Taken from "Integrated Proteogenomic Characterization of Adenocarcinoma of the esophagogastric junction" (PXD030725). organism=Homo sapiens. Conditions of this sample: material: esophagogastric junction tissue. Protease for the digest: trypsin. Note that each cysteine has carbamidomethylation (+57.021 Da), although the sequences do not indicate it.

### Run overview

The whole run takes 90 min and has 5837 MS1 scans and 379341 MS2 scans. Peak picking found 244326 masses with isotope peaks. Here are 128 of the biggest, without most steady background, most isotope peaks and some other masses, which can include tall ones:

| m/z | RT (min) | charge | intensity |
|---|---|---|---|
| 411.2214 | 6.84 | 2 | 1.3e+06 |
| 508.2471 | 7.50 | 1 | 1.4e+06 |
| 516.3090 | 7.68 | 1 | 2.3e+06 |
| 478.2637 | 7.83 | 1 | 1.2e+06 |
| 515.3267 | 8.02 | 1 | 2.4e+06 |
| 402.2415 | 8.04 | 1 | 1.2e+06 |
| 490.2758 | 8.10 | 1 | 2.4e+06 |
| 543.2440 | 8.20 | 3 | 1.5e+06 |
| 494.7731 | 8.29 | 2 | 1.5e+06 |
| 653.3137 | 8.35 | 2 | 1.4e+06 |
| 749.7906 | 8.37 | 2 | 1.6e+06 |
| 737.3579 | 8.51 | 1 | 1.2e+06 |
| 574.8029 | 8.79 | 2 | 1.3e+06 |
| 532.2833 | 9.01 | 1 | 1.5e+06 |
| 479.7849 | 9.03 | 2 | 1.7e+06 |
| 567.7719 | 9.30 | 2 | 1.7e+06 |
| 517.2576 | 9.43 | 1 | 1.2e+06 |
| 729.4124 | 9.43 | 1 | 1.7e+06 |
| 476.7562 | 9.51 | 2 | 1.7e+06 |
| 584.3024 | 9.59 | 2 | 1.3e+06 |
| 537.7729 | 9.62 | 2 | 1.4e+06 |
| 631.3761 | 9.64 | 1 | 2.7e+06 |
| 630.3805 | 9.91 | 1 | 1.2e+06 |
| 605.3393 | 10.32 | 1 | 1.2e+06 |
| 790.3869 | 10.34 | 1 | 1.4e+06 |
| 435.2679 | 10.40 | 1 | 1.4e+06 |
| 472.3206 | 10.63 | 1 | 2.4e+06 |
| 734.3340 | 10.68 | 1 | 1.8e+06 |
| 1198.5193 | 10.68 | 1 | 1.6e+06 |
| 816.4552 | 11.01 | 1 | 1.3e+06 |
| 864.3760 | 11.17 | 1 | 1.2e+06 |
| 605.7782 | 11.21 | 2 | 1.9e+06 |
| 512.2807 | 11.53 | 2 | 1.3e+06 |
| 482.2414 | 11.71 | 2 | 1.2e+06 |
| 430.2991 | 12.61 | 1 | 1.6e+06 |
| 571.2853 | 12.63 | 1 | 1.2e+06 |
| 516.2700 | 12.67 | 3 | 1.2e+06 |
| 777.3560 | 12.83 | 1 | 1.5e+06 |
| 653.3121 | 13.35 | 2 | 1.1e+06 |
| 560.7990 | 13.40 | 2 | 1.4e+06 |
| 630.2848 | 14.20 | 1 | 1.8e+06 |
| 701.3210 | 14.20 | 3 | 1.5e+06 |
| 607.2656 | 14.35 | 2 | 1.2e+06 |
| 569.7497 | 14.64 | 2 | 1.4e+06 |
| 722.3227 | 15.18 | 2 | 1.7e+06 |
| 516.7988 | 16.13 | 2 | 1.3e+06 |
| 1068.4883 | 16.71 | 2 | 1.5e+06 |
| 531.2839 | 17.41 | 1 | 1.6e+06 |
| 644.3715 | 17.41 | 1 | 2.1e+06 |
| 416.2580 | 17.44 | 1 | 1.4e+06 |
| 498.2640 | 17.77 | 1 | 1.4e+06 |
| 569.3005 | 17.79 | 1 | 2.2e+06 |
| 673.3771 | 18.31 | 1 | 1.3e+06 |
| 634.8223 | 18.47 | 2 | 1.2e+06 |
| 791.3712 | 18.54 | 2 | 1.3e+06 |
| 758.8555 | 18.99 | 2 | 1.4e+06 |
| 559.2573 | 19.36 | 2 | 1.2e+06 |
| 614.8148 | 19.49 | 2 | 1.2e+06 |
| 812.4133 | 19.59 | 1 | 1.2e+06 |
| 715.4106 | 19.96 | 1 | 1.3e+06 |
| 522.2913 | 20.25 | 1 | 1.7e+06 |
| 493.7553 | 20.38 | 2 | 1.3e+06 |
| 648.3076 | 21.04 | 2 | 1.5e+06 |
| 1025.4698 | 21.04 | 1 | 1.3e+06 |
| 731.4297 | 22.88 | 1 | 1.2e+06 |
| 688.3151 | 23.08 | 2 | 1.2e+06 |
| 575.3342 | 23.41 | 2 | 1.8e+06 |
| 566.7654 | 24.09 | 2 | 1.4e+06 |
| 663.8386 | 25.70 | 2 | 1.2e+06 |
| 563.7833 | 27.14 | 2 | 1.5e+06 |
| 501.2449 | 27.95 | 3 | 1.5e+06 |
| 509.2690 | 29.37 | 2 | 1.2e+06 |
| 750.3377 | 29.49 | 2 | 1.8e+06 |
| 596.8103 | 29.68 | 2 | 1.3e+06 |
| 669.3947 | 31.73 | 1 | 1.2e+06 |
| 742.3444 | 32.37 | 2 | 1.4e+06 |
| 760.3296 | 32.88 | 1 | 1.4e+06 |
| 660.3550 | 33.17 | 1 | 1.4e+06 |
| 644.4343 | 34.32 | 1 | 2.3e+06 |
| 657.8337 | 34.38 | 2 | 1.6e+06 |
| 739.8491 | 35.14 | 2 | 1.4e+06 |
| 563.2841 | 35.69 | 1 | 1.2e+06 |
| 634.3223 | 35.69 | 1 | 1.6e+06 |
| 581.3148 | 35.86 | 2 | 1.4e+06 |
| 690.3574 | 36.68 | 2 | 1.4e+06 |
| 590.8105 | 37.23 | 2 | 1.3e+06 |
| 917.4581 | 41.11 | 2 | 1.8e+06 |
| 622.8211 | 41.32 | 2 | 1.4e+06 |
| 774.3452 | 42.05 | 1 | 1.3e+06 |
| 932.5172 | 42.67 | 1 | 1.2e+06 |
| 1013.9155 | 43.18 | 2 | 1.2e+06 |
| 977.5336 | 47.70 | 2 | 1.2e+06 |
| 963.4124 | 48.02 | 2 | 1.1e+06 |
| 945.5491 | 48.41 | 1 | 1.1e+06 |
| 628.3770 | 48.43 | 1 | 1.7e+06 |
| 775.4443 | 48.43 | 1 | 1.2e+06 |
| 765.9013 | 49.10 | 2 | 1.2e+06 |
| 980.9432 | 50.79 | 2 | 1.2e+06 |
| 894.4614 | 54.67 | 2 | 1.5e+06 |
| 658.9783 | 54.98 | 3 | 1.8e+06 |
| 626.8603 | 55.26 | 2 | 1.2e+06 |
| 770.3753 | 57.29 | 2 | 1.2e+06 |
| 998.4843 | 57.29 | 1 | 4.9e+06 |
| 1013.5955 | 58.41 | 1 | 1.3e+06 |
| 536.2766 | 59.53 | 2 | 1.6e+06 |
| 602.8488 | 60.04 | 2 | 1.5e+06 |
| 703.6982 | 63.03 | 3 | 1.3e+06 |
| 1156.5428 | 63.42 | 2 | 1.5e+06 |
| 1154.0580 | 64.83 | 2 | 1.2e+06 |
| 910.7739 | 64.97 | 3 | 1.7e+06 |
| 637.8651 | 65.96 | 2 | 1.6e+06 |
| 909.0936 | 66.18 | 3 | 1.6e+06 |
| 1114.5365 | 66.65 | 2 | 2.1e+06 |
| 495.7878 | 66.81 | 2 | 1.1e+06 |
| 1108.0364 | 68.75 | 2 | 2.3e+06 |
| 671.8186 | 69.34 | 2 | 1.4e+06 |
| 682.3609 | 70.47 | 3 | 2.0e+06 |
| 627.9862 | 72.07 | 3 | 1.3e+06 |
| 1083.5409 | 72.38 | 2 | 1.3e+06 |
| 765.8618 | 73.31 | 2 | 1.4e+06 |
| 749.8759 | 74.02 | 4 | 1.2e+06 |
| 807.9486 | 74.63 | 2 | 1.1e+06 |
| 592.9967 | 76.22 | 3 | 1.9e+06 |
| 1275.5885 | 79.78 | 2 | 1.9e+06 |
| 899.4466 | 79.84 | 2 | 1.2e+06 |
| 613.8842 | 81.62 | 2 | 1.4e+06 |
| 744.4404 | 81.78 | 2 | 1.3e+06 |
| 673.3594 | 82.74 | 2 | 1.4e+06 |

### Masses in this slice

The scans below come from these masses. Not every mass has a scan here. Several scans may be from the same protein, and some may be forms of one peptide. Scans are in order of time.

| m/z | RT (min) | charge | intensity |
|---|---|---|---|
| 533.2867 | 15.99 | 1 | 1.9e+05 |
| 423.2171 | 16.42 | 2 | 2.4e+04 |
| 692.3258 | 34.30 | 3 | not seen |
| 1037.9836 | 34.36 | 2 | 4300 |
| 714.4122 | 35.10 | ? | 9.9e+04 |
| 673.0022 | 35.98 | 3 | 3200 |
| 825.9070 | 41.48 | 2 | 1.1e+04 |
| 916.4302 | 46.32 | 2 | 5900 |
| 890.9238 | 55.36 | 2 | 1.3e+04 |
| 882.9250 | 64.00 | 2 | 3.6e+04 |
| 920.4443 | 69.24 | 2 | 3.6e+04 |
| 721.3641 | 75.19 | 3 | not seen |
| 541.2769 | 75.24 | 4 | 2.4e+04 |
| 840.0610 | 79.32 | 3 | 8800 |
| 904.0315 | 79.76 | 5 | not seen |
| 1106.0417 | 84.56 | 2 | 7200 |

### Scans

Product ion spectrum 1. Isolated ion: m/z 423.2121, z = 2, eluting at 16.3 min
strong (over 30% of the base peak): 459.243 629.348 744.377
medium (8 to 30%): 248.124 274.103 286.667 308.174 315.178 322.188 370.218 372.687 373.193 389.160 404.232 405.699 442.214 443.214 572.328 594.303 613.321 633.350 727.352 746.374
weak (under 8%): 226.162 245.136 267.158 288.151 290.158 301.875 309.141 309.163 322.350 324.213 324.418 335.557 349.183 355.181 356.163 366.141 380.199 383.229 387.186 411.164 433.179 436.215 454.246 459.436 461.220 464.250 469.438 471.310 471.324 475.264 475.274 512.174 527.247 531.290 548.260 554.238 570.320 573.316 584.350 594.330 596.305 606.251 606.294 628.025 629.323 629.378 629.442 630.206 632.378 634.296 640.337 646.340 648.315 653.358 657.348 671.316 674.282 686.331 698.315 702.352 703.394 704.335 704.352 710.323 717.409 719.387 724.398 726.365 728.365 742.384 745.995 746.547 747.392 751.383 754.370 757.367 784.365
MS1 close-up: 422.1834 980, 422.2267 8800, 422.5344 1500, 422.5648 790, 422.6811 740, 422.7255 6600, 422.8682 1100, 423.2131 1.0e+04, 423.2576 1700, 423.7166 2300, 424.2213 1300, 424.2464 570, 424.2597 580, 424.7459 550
Peak assignments:
322.188 → y2 +FR
459.243 → y3 +H
572.328 → y4 +L
286.667 → y4^2
629.348 → y5 +G
315.178 → y5^2
744.377 → y6 +D
372.687 → y6^2
274.103 → b3 +TDG
387.186 → b4 +L
671.316 → b6 +HF
442.214 → y3-NH3
726.365 → y6-H2O
727.352 → y6-NH3
Best candidate: TDGLHFR (confidence 0.99)

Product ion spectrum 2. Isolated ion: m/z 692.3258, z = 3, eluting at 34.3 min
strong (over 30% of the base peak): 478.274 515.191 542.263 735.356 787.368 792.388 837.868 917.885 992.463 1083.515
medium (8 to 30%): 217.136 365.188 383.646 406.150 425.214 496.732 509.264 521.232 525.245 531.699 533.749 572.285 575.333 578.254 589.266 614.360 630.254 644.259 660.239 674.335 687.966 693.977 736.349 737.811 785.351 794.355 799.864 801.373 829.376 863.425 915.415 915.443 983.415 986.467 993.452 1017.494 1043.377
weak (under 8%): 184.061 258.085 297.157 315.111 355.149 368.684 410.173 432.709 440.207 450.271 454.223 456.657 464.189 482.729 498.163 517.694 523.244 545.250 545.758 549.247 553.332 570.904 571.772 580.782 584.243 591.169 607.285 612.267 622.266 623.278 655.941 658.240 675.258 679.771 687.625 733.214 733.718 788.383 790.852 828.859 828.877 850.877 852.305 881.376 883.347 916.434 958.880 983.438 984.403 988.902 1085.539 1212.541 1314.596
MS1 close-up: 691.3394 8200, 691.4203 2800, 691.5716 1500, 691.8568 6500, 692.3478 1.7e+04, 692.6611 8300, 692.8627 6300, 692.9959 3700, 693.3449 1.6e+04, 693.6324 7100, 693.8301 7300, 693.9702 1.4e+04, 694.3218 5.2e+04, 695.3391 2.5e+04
Peak assignments:
425.214 → y3 +YSR
572.285 → y4 +F
787.368 → y6 +NT
915.443 → y7 +Q
986.467 → y8 +A
1083.515 → y9 +P
542.263 → y9^2
1212.541 → y10 +E
365.188 → b4
478.274 → b5 +L
575.333 → b6 +P
735.356 → b7 +C
863.425 → b8 +Q
992.463 → b9 +E
496.732 → b9^2
580.782 → b11^2 +PA
533.749 → y9-NH3^2
790.852 → y13-NH3^2
571.772 → b11-H2O^2
297.157 → internal PAQ
515.191 → internal PCQE
Best candidate: GGHILPCQEPAQNTFYSR (confidence 0.99)

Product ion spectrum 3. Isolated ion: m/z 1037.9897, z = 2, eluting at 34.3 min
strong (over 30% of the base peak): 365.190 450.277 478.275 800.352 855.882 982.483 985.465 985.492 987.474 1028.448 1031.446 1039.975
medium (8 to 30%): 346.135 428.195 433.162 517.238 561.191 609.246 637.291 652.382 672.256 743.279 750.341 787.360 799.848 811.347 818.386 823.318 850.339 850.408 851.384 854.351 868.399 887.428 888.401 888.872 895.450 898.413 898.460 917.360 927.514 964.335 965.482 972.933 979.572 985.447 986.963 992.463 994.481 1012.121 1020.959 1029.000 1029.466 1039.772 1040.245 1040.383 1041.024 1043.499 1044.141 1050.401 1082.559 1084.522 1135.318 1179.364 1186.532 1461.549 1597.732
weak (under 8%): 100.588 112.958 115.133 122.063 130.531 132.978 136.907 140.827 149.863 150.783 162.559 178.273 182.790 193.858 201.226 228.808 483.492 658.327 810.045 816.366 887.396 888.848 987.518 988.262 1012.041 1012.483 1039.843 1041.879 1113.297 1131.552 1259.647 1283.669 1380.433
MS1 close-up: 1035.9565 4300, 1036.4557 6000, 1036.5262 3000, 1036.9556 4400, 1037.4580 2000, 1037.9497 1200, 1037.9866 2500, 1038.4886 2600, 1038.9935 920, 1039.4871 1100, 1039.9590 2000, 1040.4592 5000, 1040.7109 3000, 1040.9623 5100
Same neutral mass as scan 2, in a different charge state and at about the same time. Shared peaks include scan 2's b4, b5, b9 and y6.
Peak assignments:
787.360 → y6
1597.732 → y13
855.882 → y14^2 +L
365.190 → b4
478.275 → b5 +L
992.463 → b9
898.413 → y7-NH3
450.277 → a5
1029.000 → parent-H2O^2
1029.466 → parent-NH3^2
Best candidate: GGHILPCQEPAQNTFYSR (confidence 0.60)

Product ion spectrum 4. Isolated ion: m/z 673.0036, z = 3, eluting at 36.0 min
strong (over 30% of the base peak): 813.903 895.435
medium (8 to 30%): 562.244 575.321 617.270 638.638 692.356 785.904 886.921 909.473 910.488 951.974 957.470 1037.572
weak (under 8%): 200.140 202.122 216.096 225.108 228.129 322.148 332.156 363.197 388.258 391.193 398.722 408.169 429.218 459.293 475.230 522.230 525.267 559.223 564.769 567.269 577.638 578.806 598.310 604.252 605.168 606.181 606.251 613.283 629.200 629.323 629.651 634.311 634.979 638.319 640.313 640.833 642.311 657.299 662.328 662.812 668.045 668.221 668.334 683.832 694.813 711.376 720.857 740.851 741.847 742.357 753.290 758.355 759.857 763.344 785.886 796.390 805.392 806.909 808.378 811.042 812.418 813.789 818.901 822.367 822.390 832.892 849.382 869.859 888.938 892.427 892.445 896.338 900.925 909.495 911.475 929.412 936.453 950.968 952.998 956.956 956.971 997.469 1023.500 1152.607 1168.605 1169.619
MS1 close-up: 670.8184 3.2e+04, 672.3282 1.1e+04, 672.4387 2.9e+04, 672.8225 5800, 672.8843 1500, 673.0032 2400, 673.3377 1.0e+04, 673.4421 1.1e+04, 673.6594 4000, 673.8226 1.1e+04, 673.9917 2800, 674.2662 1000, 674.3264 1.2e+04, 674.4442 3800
Peak assignments:
388.258 → y3 +LQK
459.293 → y4 +A
711.376 → y6 +HD
812.418 → y7 +T
909.473 → y8 +P
1037.572 → y9 +K
1168.605 → y10 +M
692.356 → y12^2 +SQ
813.903 → y14^2 +GW
895.435 → y15^2 +Y
951.974 → y16^2 +L
391.193 → b3 +NLY
849.382 → b7
892.445 → y8-NH3
683.832 → y12-NH3^2
805.392 → y14-NH3^2
886.921 → y15-NH3^2
617.270 → b5-NH3
200.140 → a2
363.197 → a3
216.096 → internal SQ
475.230 → internal SQMK
522.230 → internal PTHDA
Best candidate: NLYGWSQMKPTHDALQK (confidence 0.99)

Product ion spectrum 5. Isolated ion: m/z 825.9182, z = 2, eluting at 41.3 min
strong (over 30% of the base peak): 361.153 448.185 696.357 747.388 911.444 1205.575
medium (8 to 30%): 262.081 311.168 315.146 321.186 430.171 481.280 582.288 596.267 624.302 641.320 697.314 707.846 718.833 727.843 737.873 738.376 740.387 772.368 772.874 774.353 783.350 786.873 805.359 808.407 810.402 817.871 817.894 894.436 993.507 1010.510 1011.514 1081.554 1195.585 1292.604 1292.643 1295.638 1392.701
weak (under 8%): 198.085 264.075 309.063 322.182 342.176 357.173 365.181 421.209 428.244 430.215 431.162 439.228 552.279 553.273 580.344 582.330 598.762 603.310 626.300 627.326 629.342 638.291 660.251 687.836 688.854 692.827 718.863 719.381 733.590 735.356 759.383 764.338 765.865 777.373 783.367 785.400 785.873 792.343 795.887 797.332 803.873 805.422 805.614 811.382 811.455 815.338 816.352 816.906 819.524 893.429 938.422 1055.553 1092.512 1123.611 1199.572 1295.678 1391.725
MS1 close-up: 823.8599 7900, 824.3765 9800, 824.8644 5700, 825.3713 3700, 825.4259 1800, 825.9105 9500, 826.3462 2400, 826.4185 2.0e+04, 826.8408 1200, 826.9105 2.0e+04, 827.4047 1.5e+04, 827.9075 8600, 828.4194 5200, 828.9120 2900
Peak assignments:
596.267 → y5
697.314 → y6 +T
810.402 → y7 +L
911.444 → y8 +T
1010.510 → y9 +V
1081.554 → y10 +A
1195.585 → y11 +N
1391.725 → y13 +PV
696.357 → y13^2
357.173 → b4
641.320 → b7 +VNA
740.387 → b8 +V
1055.553 → b11 +TLT
893.429 → y8-H2O
894.436 → y8-NH3
993.507 → y9-NH3
687.836 → y13-NH3^2
737.873 → y14-H2O^2
738.376 → y14-NH3^2
552.279 → b6-H2O
624.302 → b7-NH3
816.906 → parent-H2O^2
311.168 → internal PVN
Best candidate: GTTPVNAVTLTYN[+0.9840]GNK (confidence 0.70) / GTTPVNAVTLTYNGN[+0.9840]K (confidence 0.25)
Positional isomers that this scan does not fully resolve.

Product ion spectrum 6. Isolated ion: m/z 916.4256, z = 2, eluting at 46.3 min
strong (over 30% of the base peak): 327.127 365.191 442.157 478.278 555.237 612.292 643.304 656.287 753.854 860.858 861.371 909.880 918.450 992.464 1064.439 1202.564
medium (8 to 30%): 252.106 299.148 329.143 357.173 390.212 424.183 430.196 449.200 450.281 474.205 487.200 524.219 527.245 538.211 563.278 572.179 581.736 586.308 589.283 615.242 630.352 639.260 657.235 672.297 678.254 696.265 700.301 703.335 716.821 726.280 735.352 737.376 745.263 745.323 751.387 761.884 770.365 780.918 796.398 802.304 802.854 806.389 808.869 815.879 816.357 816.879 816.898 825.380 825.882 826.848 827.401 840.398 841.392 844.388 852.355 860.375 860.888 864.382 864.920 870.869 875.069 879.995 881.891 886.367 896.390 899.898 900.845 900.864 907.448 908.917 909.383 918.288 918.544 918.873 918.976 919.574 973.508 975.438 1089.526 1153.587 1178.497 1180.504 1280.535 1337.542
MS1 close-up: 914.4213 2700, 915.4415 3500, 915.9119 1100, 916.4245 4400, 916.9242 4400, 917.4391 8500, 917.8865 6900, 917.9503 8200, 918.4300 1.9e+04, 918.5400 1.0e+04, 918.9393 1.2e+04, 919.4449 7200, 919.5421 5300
Compared with scan 2, the neutral mass is about 243.12 Da lighter. The peaks in common include scan 2's b4, b5, b7 and b9. Moved by the same mass: scan 2's y9 to 840.398 (y7 here).
Peak assignments:
329.143 → y2 +FY
430.196 → y3 +T
672.297 → y5 +QN
840.398 → y7 +PA
252.106 → b3 +GGH
365.191 → b4 +I
478.278 → b5 +L
735.352 → b7 +PC
992.464 → b9 +QE
1089.526 → b10 +P
825.882 → b15^2
1337.542 → y11-NH3
975.438 → b9-NH3
816.879 → b15-H2O^2
450.281 → a5
Best candidate: GGHILPCQEPAQNTFY (confidence 0.99)

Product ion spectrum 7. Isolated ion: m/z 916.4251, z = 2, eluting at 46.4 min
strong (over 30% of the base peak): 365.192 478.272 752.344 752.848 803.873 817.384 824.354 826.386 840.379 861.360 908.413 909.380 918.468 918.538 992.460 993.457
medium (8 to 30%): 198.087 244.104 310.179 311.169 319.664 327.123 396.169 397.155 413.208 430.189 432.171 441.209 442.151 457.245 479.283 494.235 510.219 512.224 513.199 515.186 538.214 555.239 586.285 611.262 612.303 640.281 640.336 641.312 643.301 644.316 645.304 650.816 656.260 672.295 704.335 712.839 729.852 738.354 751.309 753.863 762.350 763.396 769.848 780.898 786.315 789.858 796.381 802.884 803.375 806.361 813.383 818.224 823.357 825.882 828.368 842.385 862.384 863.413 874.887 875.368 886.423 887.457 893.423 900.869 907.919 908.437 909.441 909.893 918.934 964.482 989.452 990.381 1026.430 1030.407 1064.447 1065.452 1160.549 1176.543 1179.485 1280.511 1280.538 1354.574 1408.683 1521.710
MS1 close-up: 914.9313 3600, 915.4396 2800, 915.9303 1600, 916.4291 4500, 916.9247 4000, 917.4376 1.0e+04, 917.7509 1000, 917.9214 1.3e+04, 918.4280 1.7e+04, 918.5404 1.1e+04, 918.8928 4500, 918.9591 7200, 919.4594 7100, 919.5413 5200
Same precursor as scan 6 and at about the same time. Recurring here: that scan's b4, b5, b9, b15^2, y3, y5 and y7.
Peak assignments:
430.189 → y3 +TFY
672.295 → y5 +QN
840.379 → y7 +PA
1354.574 → y11
365.192 → b4
478.272 → b5 +L
863.413 → b8 +PCQ
992.460 → b9 +E
1160.549 → b11 +PA
752.344 → b14^2 +QNT
825.882 → b15^2 +F
823.357 → y7-NH3
817.384 → b15-NH3^2
907.919 → parent-NH3^2
515.186 → internal PCQE
752.848 → b14^2 iso1
826.386 → b15^2 iso1
993.457 → b9 iso1
Best candidate: GGHILPCQEPAQNTFY (confidence 0.99)

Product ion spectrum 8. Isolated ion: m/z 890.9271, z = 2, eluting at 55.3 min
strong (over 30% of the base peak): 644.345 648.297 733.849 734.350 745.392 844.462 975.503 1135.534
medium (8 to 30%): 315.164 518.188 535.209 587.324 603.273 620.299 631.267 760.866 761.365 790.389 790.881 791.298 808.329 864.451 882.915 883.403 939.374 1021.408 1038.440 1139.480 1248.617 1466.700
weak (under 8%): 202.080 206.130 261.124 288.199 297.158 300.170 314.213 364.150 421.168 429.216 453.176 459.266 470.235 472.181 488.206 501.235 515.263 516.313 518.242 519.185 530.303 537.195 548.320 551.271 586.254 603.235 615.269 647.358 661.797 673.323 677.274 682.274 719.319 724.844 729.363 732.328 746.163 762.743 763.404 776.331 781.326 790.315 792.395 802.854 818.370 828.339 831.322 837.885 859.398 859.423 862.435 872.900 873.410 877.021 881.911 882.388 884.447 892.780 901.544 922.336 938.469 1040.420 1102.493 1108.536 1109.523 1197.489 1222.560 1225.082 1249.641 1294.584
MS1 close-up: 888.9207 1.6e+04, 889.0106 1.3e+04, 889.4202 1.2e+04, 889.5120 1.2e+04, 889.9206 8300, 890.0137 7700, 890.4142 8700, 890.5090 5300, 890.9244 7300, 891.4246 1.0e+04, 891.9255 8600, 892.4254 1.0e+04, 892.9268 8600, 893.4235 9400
Peak assignments:
288.199 → y2 +LR
548.320 → y4 +M[+15.9949]I
763.404 → y6 +TN
864.451 → y7 +T
1108.536 → y9 +ED
1222.560 → y10 +N
1466.700 → y12 +PF
733.849 → y12^2
790.389 → y13^2 +L
202.080 → b2 +NS
315.164 → b3 +L
673.323 → b6 +PFN
530.303 → y4-H2O
745.392 → y6-H2O
603.273 → y10-NH3^2
724.844 → y12-H2O^2
297.158 → b3-H2O
881.911 → parent-H2O^2
488.206 → internal PFNE
603.235 → internal PFNED
734.350 → y12^2 iso1
Best candidate: NSLPFNEDTTNM[+15.9949]ILR (confidence 0.99)

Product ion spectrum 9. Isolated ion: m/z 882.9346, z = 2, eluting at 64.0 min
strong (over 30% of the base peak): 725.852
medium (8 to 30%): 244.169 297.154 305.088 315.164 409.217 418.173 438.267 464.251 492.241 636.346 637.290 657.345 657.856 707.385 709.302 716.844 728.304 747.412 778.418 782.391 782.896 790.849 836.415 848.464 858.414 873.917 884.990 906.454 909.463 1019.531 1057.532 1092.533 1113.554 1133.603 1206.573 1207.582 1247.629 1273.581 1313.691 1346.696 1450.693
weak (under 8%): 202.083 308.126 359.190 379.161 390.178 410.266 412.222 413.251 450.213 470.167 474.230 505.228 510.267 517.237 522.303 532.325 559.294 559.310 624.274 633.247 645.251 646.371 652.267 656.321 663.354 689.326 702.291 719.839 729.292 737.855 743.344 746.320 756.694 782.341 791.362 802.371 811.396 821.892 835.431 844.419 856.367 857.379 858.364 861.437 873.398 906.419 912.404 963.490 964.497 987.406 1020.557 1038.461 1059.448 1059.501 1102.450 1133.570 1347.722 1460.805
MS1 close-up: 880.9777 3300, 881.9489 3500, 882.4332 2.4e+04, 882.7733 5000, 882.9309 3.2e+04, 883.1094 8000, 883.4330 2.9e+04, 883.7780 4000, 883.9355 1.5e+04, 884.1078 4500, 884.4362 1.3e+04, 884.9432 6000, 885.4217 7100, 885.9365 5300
Compared with scan 8, the neutral mass is about 15.98 Da lighter. Recurring here: that scan's b2 and b3. Shifted by that mass: that scan's y4 to 532.325, y6 to 747.412, y7 to 848.464, y9 to 1092.533, y10 to 1206.573.
Peak assignments:
532.325 → y4
646.371 → y5 +N
747.412 → y6 +T
848.464 → y7 +T
963.490 → y8 +D
1092.533 → y9 +E
1206.573 → y10 +N
1450.693 → y12 +PF
725.852 → y12^2
782.391 → y13^2 +L
202.083 → b2 +NS
315.164 → b3 +L
412.222 → b4 +P
559.294 → b5 +F
802.371 → b7 +NE
716.844 → y12-H2O^2
297.154 → b3-H2O
1102.450 → b10-NH3
873.917 → parent-H2O^2
782.896 → y13^2 iso1
964.497 → y8 iso1
1207.582 → y10 iso1
Best candidate: NSLPFNEDTTNMILR (confidence 0.99)
Likely co-fragmented peptide: ALSGYCGFMAANLYAR (2+), giving y3 409.217, b5 492.241, y4 522.303, y5 636.346, y6 707.385, y7 778.418, b8 856.367, y8 909.463, b9 987.406, y10 1113.554, y11 1273.581

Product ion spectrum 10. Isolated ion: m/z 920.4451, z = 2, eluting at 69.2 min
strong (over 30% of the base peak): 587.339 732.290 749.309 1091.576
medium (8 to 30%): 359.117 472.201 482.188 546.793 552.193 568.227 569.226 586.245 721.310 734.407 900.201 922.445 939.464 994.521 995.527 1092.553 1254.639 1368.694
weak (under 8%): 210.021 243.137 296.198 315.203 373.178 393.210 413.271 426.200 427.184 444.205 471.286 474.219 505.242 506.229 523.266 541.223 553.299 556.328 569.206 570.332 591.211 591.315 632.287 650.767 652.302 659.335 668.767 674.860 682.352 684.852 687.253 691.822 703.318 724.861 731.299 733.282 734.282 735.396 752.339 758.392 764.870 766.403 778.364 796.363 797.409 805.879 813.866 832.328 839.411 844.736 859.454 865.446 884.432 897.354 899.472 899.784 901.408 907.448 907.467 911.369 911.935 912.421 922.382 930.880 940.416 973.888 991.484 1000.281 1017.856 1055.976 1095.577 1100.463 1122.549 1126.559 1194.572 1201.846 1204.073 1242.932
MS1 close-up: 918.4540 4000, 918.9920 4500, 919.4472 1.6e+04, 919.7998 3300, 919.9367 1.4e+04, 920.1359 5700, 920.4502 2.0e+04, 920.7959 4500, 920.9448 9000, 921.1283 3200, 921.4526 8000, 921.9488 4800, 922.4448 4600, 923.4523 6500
Peak assignments:
587.339 → y5
734.407 → y6 +F
994.521 → y8 +PY
1091.576 → y9 +P
1254.639 → y10 +Y
359.117 → b3 +NDE
472.201 → b4 +L
586.245 → b5 +N
749.309 → b6 +Y
731.299 → b6-H2O
444.205 → a4
721.310 → a6
911.935 → parent-NH3^2
505.242 → internal PPYF
995.527 → y8 iso1
Best candidate: NDELNYPPYFPELTK (confidence 0.99)

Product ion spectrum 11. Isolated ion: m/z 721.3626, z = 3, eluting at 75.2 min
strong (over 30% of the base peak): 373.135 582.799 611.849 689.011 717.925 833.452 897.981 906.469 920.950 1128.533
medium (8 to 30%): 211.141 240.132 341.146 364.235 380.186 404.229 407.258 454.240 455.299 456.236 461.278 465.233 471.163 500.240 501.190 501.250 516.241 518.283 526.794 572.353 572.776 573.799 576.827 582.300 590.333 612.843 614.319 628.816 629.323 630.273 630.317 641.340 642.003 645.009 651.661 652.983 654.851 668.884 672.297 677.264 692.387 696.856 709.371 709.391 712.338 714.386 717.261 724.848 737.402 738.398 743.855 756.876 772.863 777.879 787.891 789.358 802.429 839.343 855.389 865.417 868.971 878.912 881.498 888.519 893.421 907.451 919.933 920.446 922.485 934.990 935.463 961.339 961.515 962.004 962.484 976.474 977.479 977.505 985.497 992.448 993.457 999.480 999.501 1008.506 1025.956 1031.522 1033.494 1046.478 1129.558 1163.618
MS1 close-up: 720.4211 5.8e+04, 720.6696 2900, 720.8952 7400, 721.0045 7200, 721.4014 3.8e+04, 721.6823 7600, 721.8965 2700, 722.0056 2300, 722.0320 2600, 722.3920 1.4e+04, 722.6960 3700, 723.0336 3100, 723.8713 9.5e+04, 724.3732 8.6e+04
Peak assignments:
407.258 → y3 +IFK
906.469 → y7
1163.618 → y9 +EK
582.300 → y9^2
919.933 → y14^2
976.474 → y15^2 +L
689.011 → y16^3 +L
211.141 → b2 +PL
461.278 → b4 +LH
590.333 → b5 +E
737.402 → b6 +F
999.501 → b8 +FD
500.240 → b8^2
1128.533 → b9 +E
628.816 → b10^2 +K
1008.506 → b16^2
573.799 → y9-NH3^2
777.879 → y12-H2O^2
364.235 → internal LLH
516.241 → internal TWDI
582.799 → y9^2 iso1
Best candidate: PLLHEFFDEKPTWDIFK (confidence 0.99)

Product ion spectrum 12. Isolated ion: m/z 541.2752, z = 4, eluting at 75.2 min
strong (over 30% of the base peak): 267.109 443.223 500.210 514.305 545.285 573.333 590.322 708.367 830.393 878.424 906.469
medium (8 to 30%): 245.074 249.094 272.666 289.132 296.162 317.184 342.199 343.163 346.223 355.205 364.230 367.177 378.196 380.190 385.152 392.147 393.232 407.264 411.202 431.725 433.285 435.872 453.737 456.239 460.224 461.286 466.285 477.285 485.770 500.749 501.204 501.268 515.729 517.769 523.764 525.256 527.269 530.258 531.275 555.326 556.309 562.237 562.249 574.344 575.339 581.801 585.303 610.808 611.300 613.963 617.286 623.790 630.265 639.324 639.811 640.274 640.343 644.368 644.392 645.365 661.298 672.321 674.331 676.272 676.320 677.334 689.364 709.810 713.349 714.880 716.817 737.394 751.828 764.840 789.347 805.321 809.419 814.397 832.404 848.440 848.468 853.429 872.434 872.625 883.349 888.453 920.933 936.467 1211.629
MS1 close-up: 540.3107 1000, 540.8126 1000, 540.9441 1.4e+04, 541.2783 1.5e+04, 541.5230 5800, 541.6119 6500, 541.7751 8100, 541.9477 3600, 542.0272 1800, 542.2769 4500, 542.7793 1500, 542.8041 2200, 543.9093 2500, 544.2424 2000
The same neutral mass as scan 11, at another charge and at about the same time. The peaks in common include scan 11's b4, b5, b6, y3 and y7.
Peak assignments:
407.264 → y3 +IFK
708.367 → y5 +WD
809.419 → y6 +T
906.469 → y7 +P
453.737 → y7^2
639.811 → y10^2 +DEK
713.349 → y11^2 +F
461.286 → b4
590.322 → b5 +E
737.394 → b6 +F
677.334 → b11^2
878.424 → b14^2 +TWD
888.453 → y7-H2O
364.230 → internal LLH
380.190 → internal LHE
500.210 → internal PTWD
Best candidate: PLLHEFFDEKPTWDIFK (confidence 0.99)

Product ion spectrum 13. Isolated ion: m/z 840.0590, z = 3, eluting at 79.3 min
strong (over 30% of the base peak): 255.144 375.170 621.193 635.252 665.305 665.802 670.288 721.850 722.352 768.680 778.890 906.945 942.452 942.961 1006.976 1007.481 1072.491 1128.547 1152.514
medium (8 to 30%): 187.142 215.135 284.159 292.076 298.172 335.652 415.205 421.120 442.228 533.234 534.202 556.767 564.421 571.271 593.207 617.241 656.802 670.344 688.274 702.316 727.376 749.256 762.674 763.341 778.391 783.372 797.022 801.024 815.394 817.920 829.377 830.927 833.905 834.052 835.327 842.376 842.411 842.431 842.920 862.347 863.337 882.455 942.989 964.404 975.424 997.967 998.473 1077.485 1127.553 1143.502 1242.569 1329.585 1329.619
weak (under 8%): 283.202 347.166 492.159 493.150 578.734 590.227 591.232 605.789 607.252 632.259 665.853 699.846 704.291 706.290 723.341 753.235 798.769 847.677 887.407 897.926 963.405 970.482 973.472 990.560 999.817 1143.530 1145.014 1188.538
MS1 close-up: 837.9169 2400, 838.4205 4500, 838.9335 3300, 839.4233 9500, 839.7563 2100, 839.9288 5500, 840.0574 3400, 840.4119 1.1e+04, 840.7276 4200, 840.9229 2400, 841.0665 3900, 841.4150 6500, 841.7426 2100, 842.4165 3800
Peak assignments:
255.144 → y2 +VH
533.234 → y4 +YD
670.288 → y5 +H
335.652 → y5^2
783.372 → y6 +L
882.455 → y7 +V
1127.553 → y10 +GTS
1242.569 → y11 +D
1329.619 → y12 +S
665.305 → y12^2
721.850 → y13^2 +L
778.391 → y14^2 +I
842.411 → y15^2 +Q
906.945 → y16^2 +E
942.452 → y17^2 +A
1006.976 → y18^2 +E
1072.491 → y19^2 +M
1152.514 → y20^2 +C
768.680 → y20^3
215.135 → b2 +TI
375.170 → b3 +C
635.252 → b5 +ME
706.290 → b6 +A
835.327 → b7 +E
963.405 → b8 +Q
833.905 → y15-NH3^2
897.926 → y16-H2O^2
997.967 → y18-H2O^2
998.473 → y18-NH3^2
1143.502 → y20-H2O^2
617.241 → b5-H2O
688.274 → b6-H2O
187.142 → a2
607.252 → a5
834.052 → parent-H2O^3
292.076 → internal CM
421.120 → internal CME
442.228 → internal AEQI
492.159 → internal CMEA
534.202 → internal ICME
665.802 → y12^2 iso1
722.352 → y13^2 iso1
842.920 → y15^2 iso1
942.961 → y17^2 iso1
1007.481 → y18^2 iso1
Best candidate: TICMEAEQILSDGTSVLHYDVH (confidence 0.99)

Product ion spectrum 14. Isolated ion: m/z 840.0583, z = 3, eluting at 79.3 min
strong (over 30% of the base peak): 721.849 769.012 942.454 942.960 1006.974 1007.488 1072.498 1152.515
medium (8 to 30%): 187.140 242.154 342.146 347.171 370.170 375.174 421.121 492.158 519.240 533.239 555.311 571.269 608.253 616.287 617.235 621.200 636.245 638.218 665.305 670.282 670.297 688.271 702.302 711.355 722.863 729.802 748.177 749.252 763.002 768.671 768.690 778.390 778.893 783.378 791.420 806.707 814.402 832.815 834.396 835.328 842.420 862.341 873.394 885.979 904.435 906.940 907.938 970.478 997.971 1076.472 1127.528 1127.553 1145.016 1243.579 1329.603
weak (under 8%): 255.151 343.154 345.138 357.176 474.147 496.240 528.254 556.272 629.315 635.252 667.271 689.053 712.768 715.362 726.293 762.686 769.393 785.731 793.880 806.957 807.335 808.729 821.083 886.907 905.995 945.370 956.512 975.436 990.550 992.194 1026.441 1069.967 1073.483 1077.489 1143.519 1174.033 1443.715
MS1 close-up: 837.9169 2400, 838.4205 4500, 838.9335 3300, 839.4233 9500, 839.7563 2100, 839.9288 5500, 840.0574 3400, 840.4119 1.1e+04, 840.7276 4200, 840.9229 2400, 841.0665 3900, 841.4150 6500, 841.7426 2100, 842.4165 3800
Same precursor as scan 13 and at about the same time. Shared peaks include scan 13's y13^2, y14^2, y15^2, y16^2, y17^2, y18^2, y19^2 and y20^2.
Peak assignments:
370.170 → y3 +DVH
533.239 → y4 +Y
670.297 → y5 +H
783.378 → y6 +L
1127.553 → y10
1329.603 → y12 +SD
665.305 → y12^2
721.849 → y13^2 +L
778.390 → y14^2 +I
842.420 → y15^2 +Q
906.940 → y16^2 +E
942.454 → y17^2 +A
1006.974 → y18^2 +E
1072.498 → y19^2 +M
1152.515 → y20^2 +C
375.174 → b3 +TIC
635.252 → b5 +ME
835.328 → b7 +AE
1076.472 → b9 +QI
769.393 → y14-H2O^2
997.971 → y18-H2O^2
1143.519 → y20-H2O^2
617.235 → b5-H2O
688.271 → b6-H2O
945.370 → b8-H2O
347.171 → a3
807.335 → a7
421.121 → internal CME
492.158 → internal CMEA
778.893 → y14^2 iso1
942.960 → y17^2 iso1
Best candidate: TICMEAEQILSDGTSVLHYDVH (confidence 0.99)

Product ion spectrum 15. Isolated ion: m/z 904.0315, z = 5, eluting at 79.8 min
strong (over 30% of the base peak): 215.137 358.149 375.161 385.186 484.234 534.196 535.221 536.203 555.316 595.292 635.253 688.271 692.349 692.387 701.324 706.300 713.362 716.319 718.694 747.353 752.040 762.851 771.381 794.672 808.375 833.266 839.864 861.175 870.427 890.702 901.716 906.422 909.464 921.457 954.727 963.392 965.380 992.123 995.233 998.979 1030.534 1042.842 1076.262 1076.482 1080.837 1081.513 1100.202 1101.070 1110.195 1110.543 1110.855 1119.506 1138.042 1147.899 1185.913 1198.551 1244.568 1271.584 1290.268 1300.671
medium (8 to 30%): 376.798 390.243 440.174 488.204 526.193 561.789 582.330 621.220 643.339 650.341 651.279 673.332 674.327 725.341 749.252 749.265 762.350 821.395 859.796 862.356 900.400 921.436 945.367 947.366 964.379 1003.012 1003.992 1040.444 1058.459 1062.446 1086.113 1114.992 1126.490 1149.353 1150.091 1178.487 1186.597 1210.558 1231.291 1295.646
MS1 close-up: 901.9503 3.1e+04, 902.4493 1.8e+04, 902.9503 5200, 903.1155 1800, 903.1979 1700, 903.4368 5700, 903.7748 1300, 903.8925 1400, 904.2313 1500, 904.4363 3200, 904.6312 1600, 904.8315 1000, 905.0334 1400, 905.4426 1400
Compared with scan 13, the neutral mass is about 1997.97 Da heavier. Recurring here: scan 13's b2, b5, b6 and b8.
Peak assignments:
909.464 → y8
692.349 → y12^2
718.694 → y18^3
1080.837 → y28^3
215.137 → b2 +TI
635.253 → b5 +CME
706.300 → b6 +A
963.392 → b8 +EQ
1076.482 → b9 +I
488.204 → b4-H2O
688.271 → b6-H2O
945.367 → b8-H2O
1058.459 → b9-H2O
Best candidate: TICMEAEQILSDGTSVLHYDVHNLYGWSQMKPTHDALQK (confidence 0.60)

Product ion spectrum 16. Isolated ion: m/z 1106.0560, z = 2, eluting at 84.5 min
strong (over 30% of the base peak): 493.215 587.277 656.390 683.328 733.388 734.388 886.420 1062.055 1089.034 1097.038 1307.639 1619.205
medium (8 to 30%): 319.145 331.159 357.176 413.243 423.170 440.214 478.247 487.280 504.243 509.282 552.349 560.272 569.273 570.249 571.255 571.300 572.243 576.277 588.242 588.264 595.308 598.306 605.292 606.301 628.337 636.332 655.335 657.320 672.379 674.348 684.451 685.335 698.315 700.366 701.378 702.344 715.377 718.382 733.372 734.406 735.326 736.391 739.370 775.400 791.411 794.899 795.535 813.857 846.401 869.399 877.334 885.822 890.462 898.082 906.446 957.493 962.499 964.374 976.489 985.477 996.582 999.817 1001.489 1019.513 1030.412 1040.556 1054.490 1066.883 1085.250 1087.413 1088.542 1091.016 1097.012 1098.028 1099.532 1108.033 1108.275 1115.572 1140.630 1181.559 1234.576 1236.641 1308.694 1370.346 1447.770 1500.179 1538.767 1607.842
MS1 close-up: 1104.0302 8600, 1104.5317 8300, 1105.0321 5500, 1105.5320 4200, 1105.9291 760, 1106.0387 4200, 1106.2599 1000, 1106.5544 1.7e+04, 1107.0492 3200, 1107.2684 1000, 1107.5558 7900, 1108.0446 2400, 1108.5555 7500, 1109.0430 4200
Peak assignments:
636.332 → y5
733.388 → y6 +P
1236.641 → y10
1307.639 → y11 +A
985.477 → y17^2
357.176 → b3 +QLD
504.243 → b4 +F
605.292 → b5 +T
718.382 → b6 +I
775.400 → b7 +G
715.377 → y6-H2O
794.899 → y14-H2O^2
976.489 → y17-H2O^2
587.277 → b5-H2O
588.264 → b5-NH3
700.366 → b6-H2O
886.420 → b8-H2O
1097.038 → parent-H2O^2
Best candidate: QLDFTIGEAFQDLPQFVDK (confidence 0.99)

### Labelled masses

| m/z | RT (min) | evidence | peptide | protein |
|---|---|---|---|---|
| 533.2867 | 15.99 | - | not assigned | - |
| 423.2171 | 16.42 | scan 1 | TDGLHFR | SI |
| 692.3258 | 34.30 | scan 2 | GGHILPCQEPAQNTFYSR | SI |
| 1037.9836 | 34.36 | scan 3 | GGHILPCQEPAQNTFYSR (uncertain) | SI, if the peptide is right |
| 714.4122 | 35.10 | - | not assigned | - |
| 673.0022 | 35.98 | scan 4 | NLYGWSQMKPTHDALQK | SI |
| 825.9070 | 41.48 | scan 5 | GTTPVNAVTLTYN[+0.9840]GNK (site uncertain) | SI |
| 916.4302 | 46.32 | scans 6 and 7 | GGHILPCQEPAQNTFY | SI |
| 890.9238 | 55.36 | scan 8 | NSLPFNEDTTNM[+15.9949]ILR | SI |
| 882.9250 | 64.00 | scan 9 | NSLPFNEDTTNMILR | SI |
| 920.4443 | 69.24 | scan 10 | NDELNYPPYFPELTK | SI |
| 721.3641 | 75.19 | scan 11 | PLLHEFFDEKPTWDIFK | SI |
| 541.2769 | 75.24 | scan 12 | PLLHEFFDEKPTWDIFK | SI |
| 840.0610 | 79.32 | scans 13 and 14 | TICMEAEQILSDGTSVLHYDVH | SI |
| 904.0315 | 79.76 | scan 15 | TICMEAEQILSDGTSVLHYDVHNLYGWSQMKPTHDALQK (uncertain) | SI, if the peptide is right |
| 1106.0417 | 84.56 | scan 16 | QLDFTIGEAFQDLPQFVDK | SI |

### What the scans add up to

- Scans 1, 2, 4, 5, 6, 7, 8, 9, 10, 11, 12, 13, 14 and 16: 10 peptides of Sucrase-isomaltase, intestinal (SI, P14410). These scans cover residues 1266-1284, 1412-1426, 1428-1473, 1610-1626, 1687-1704 and 1778-1808 of its 1827 residues. Scans 3 and 15 may belong here too.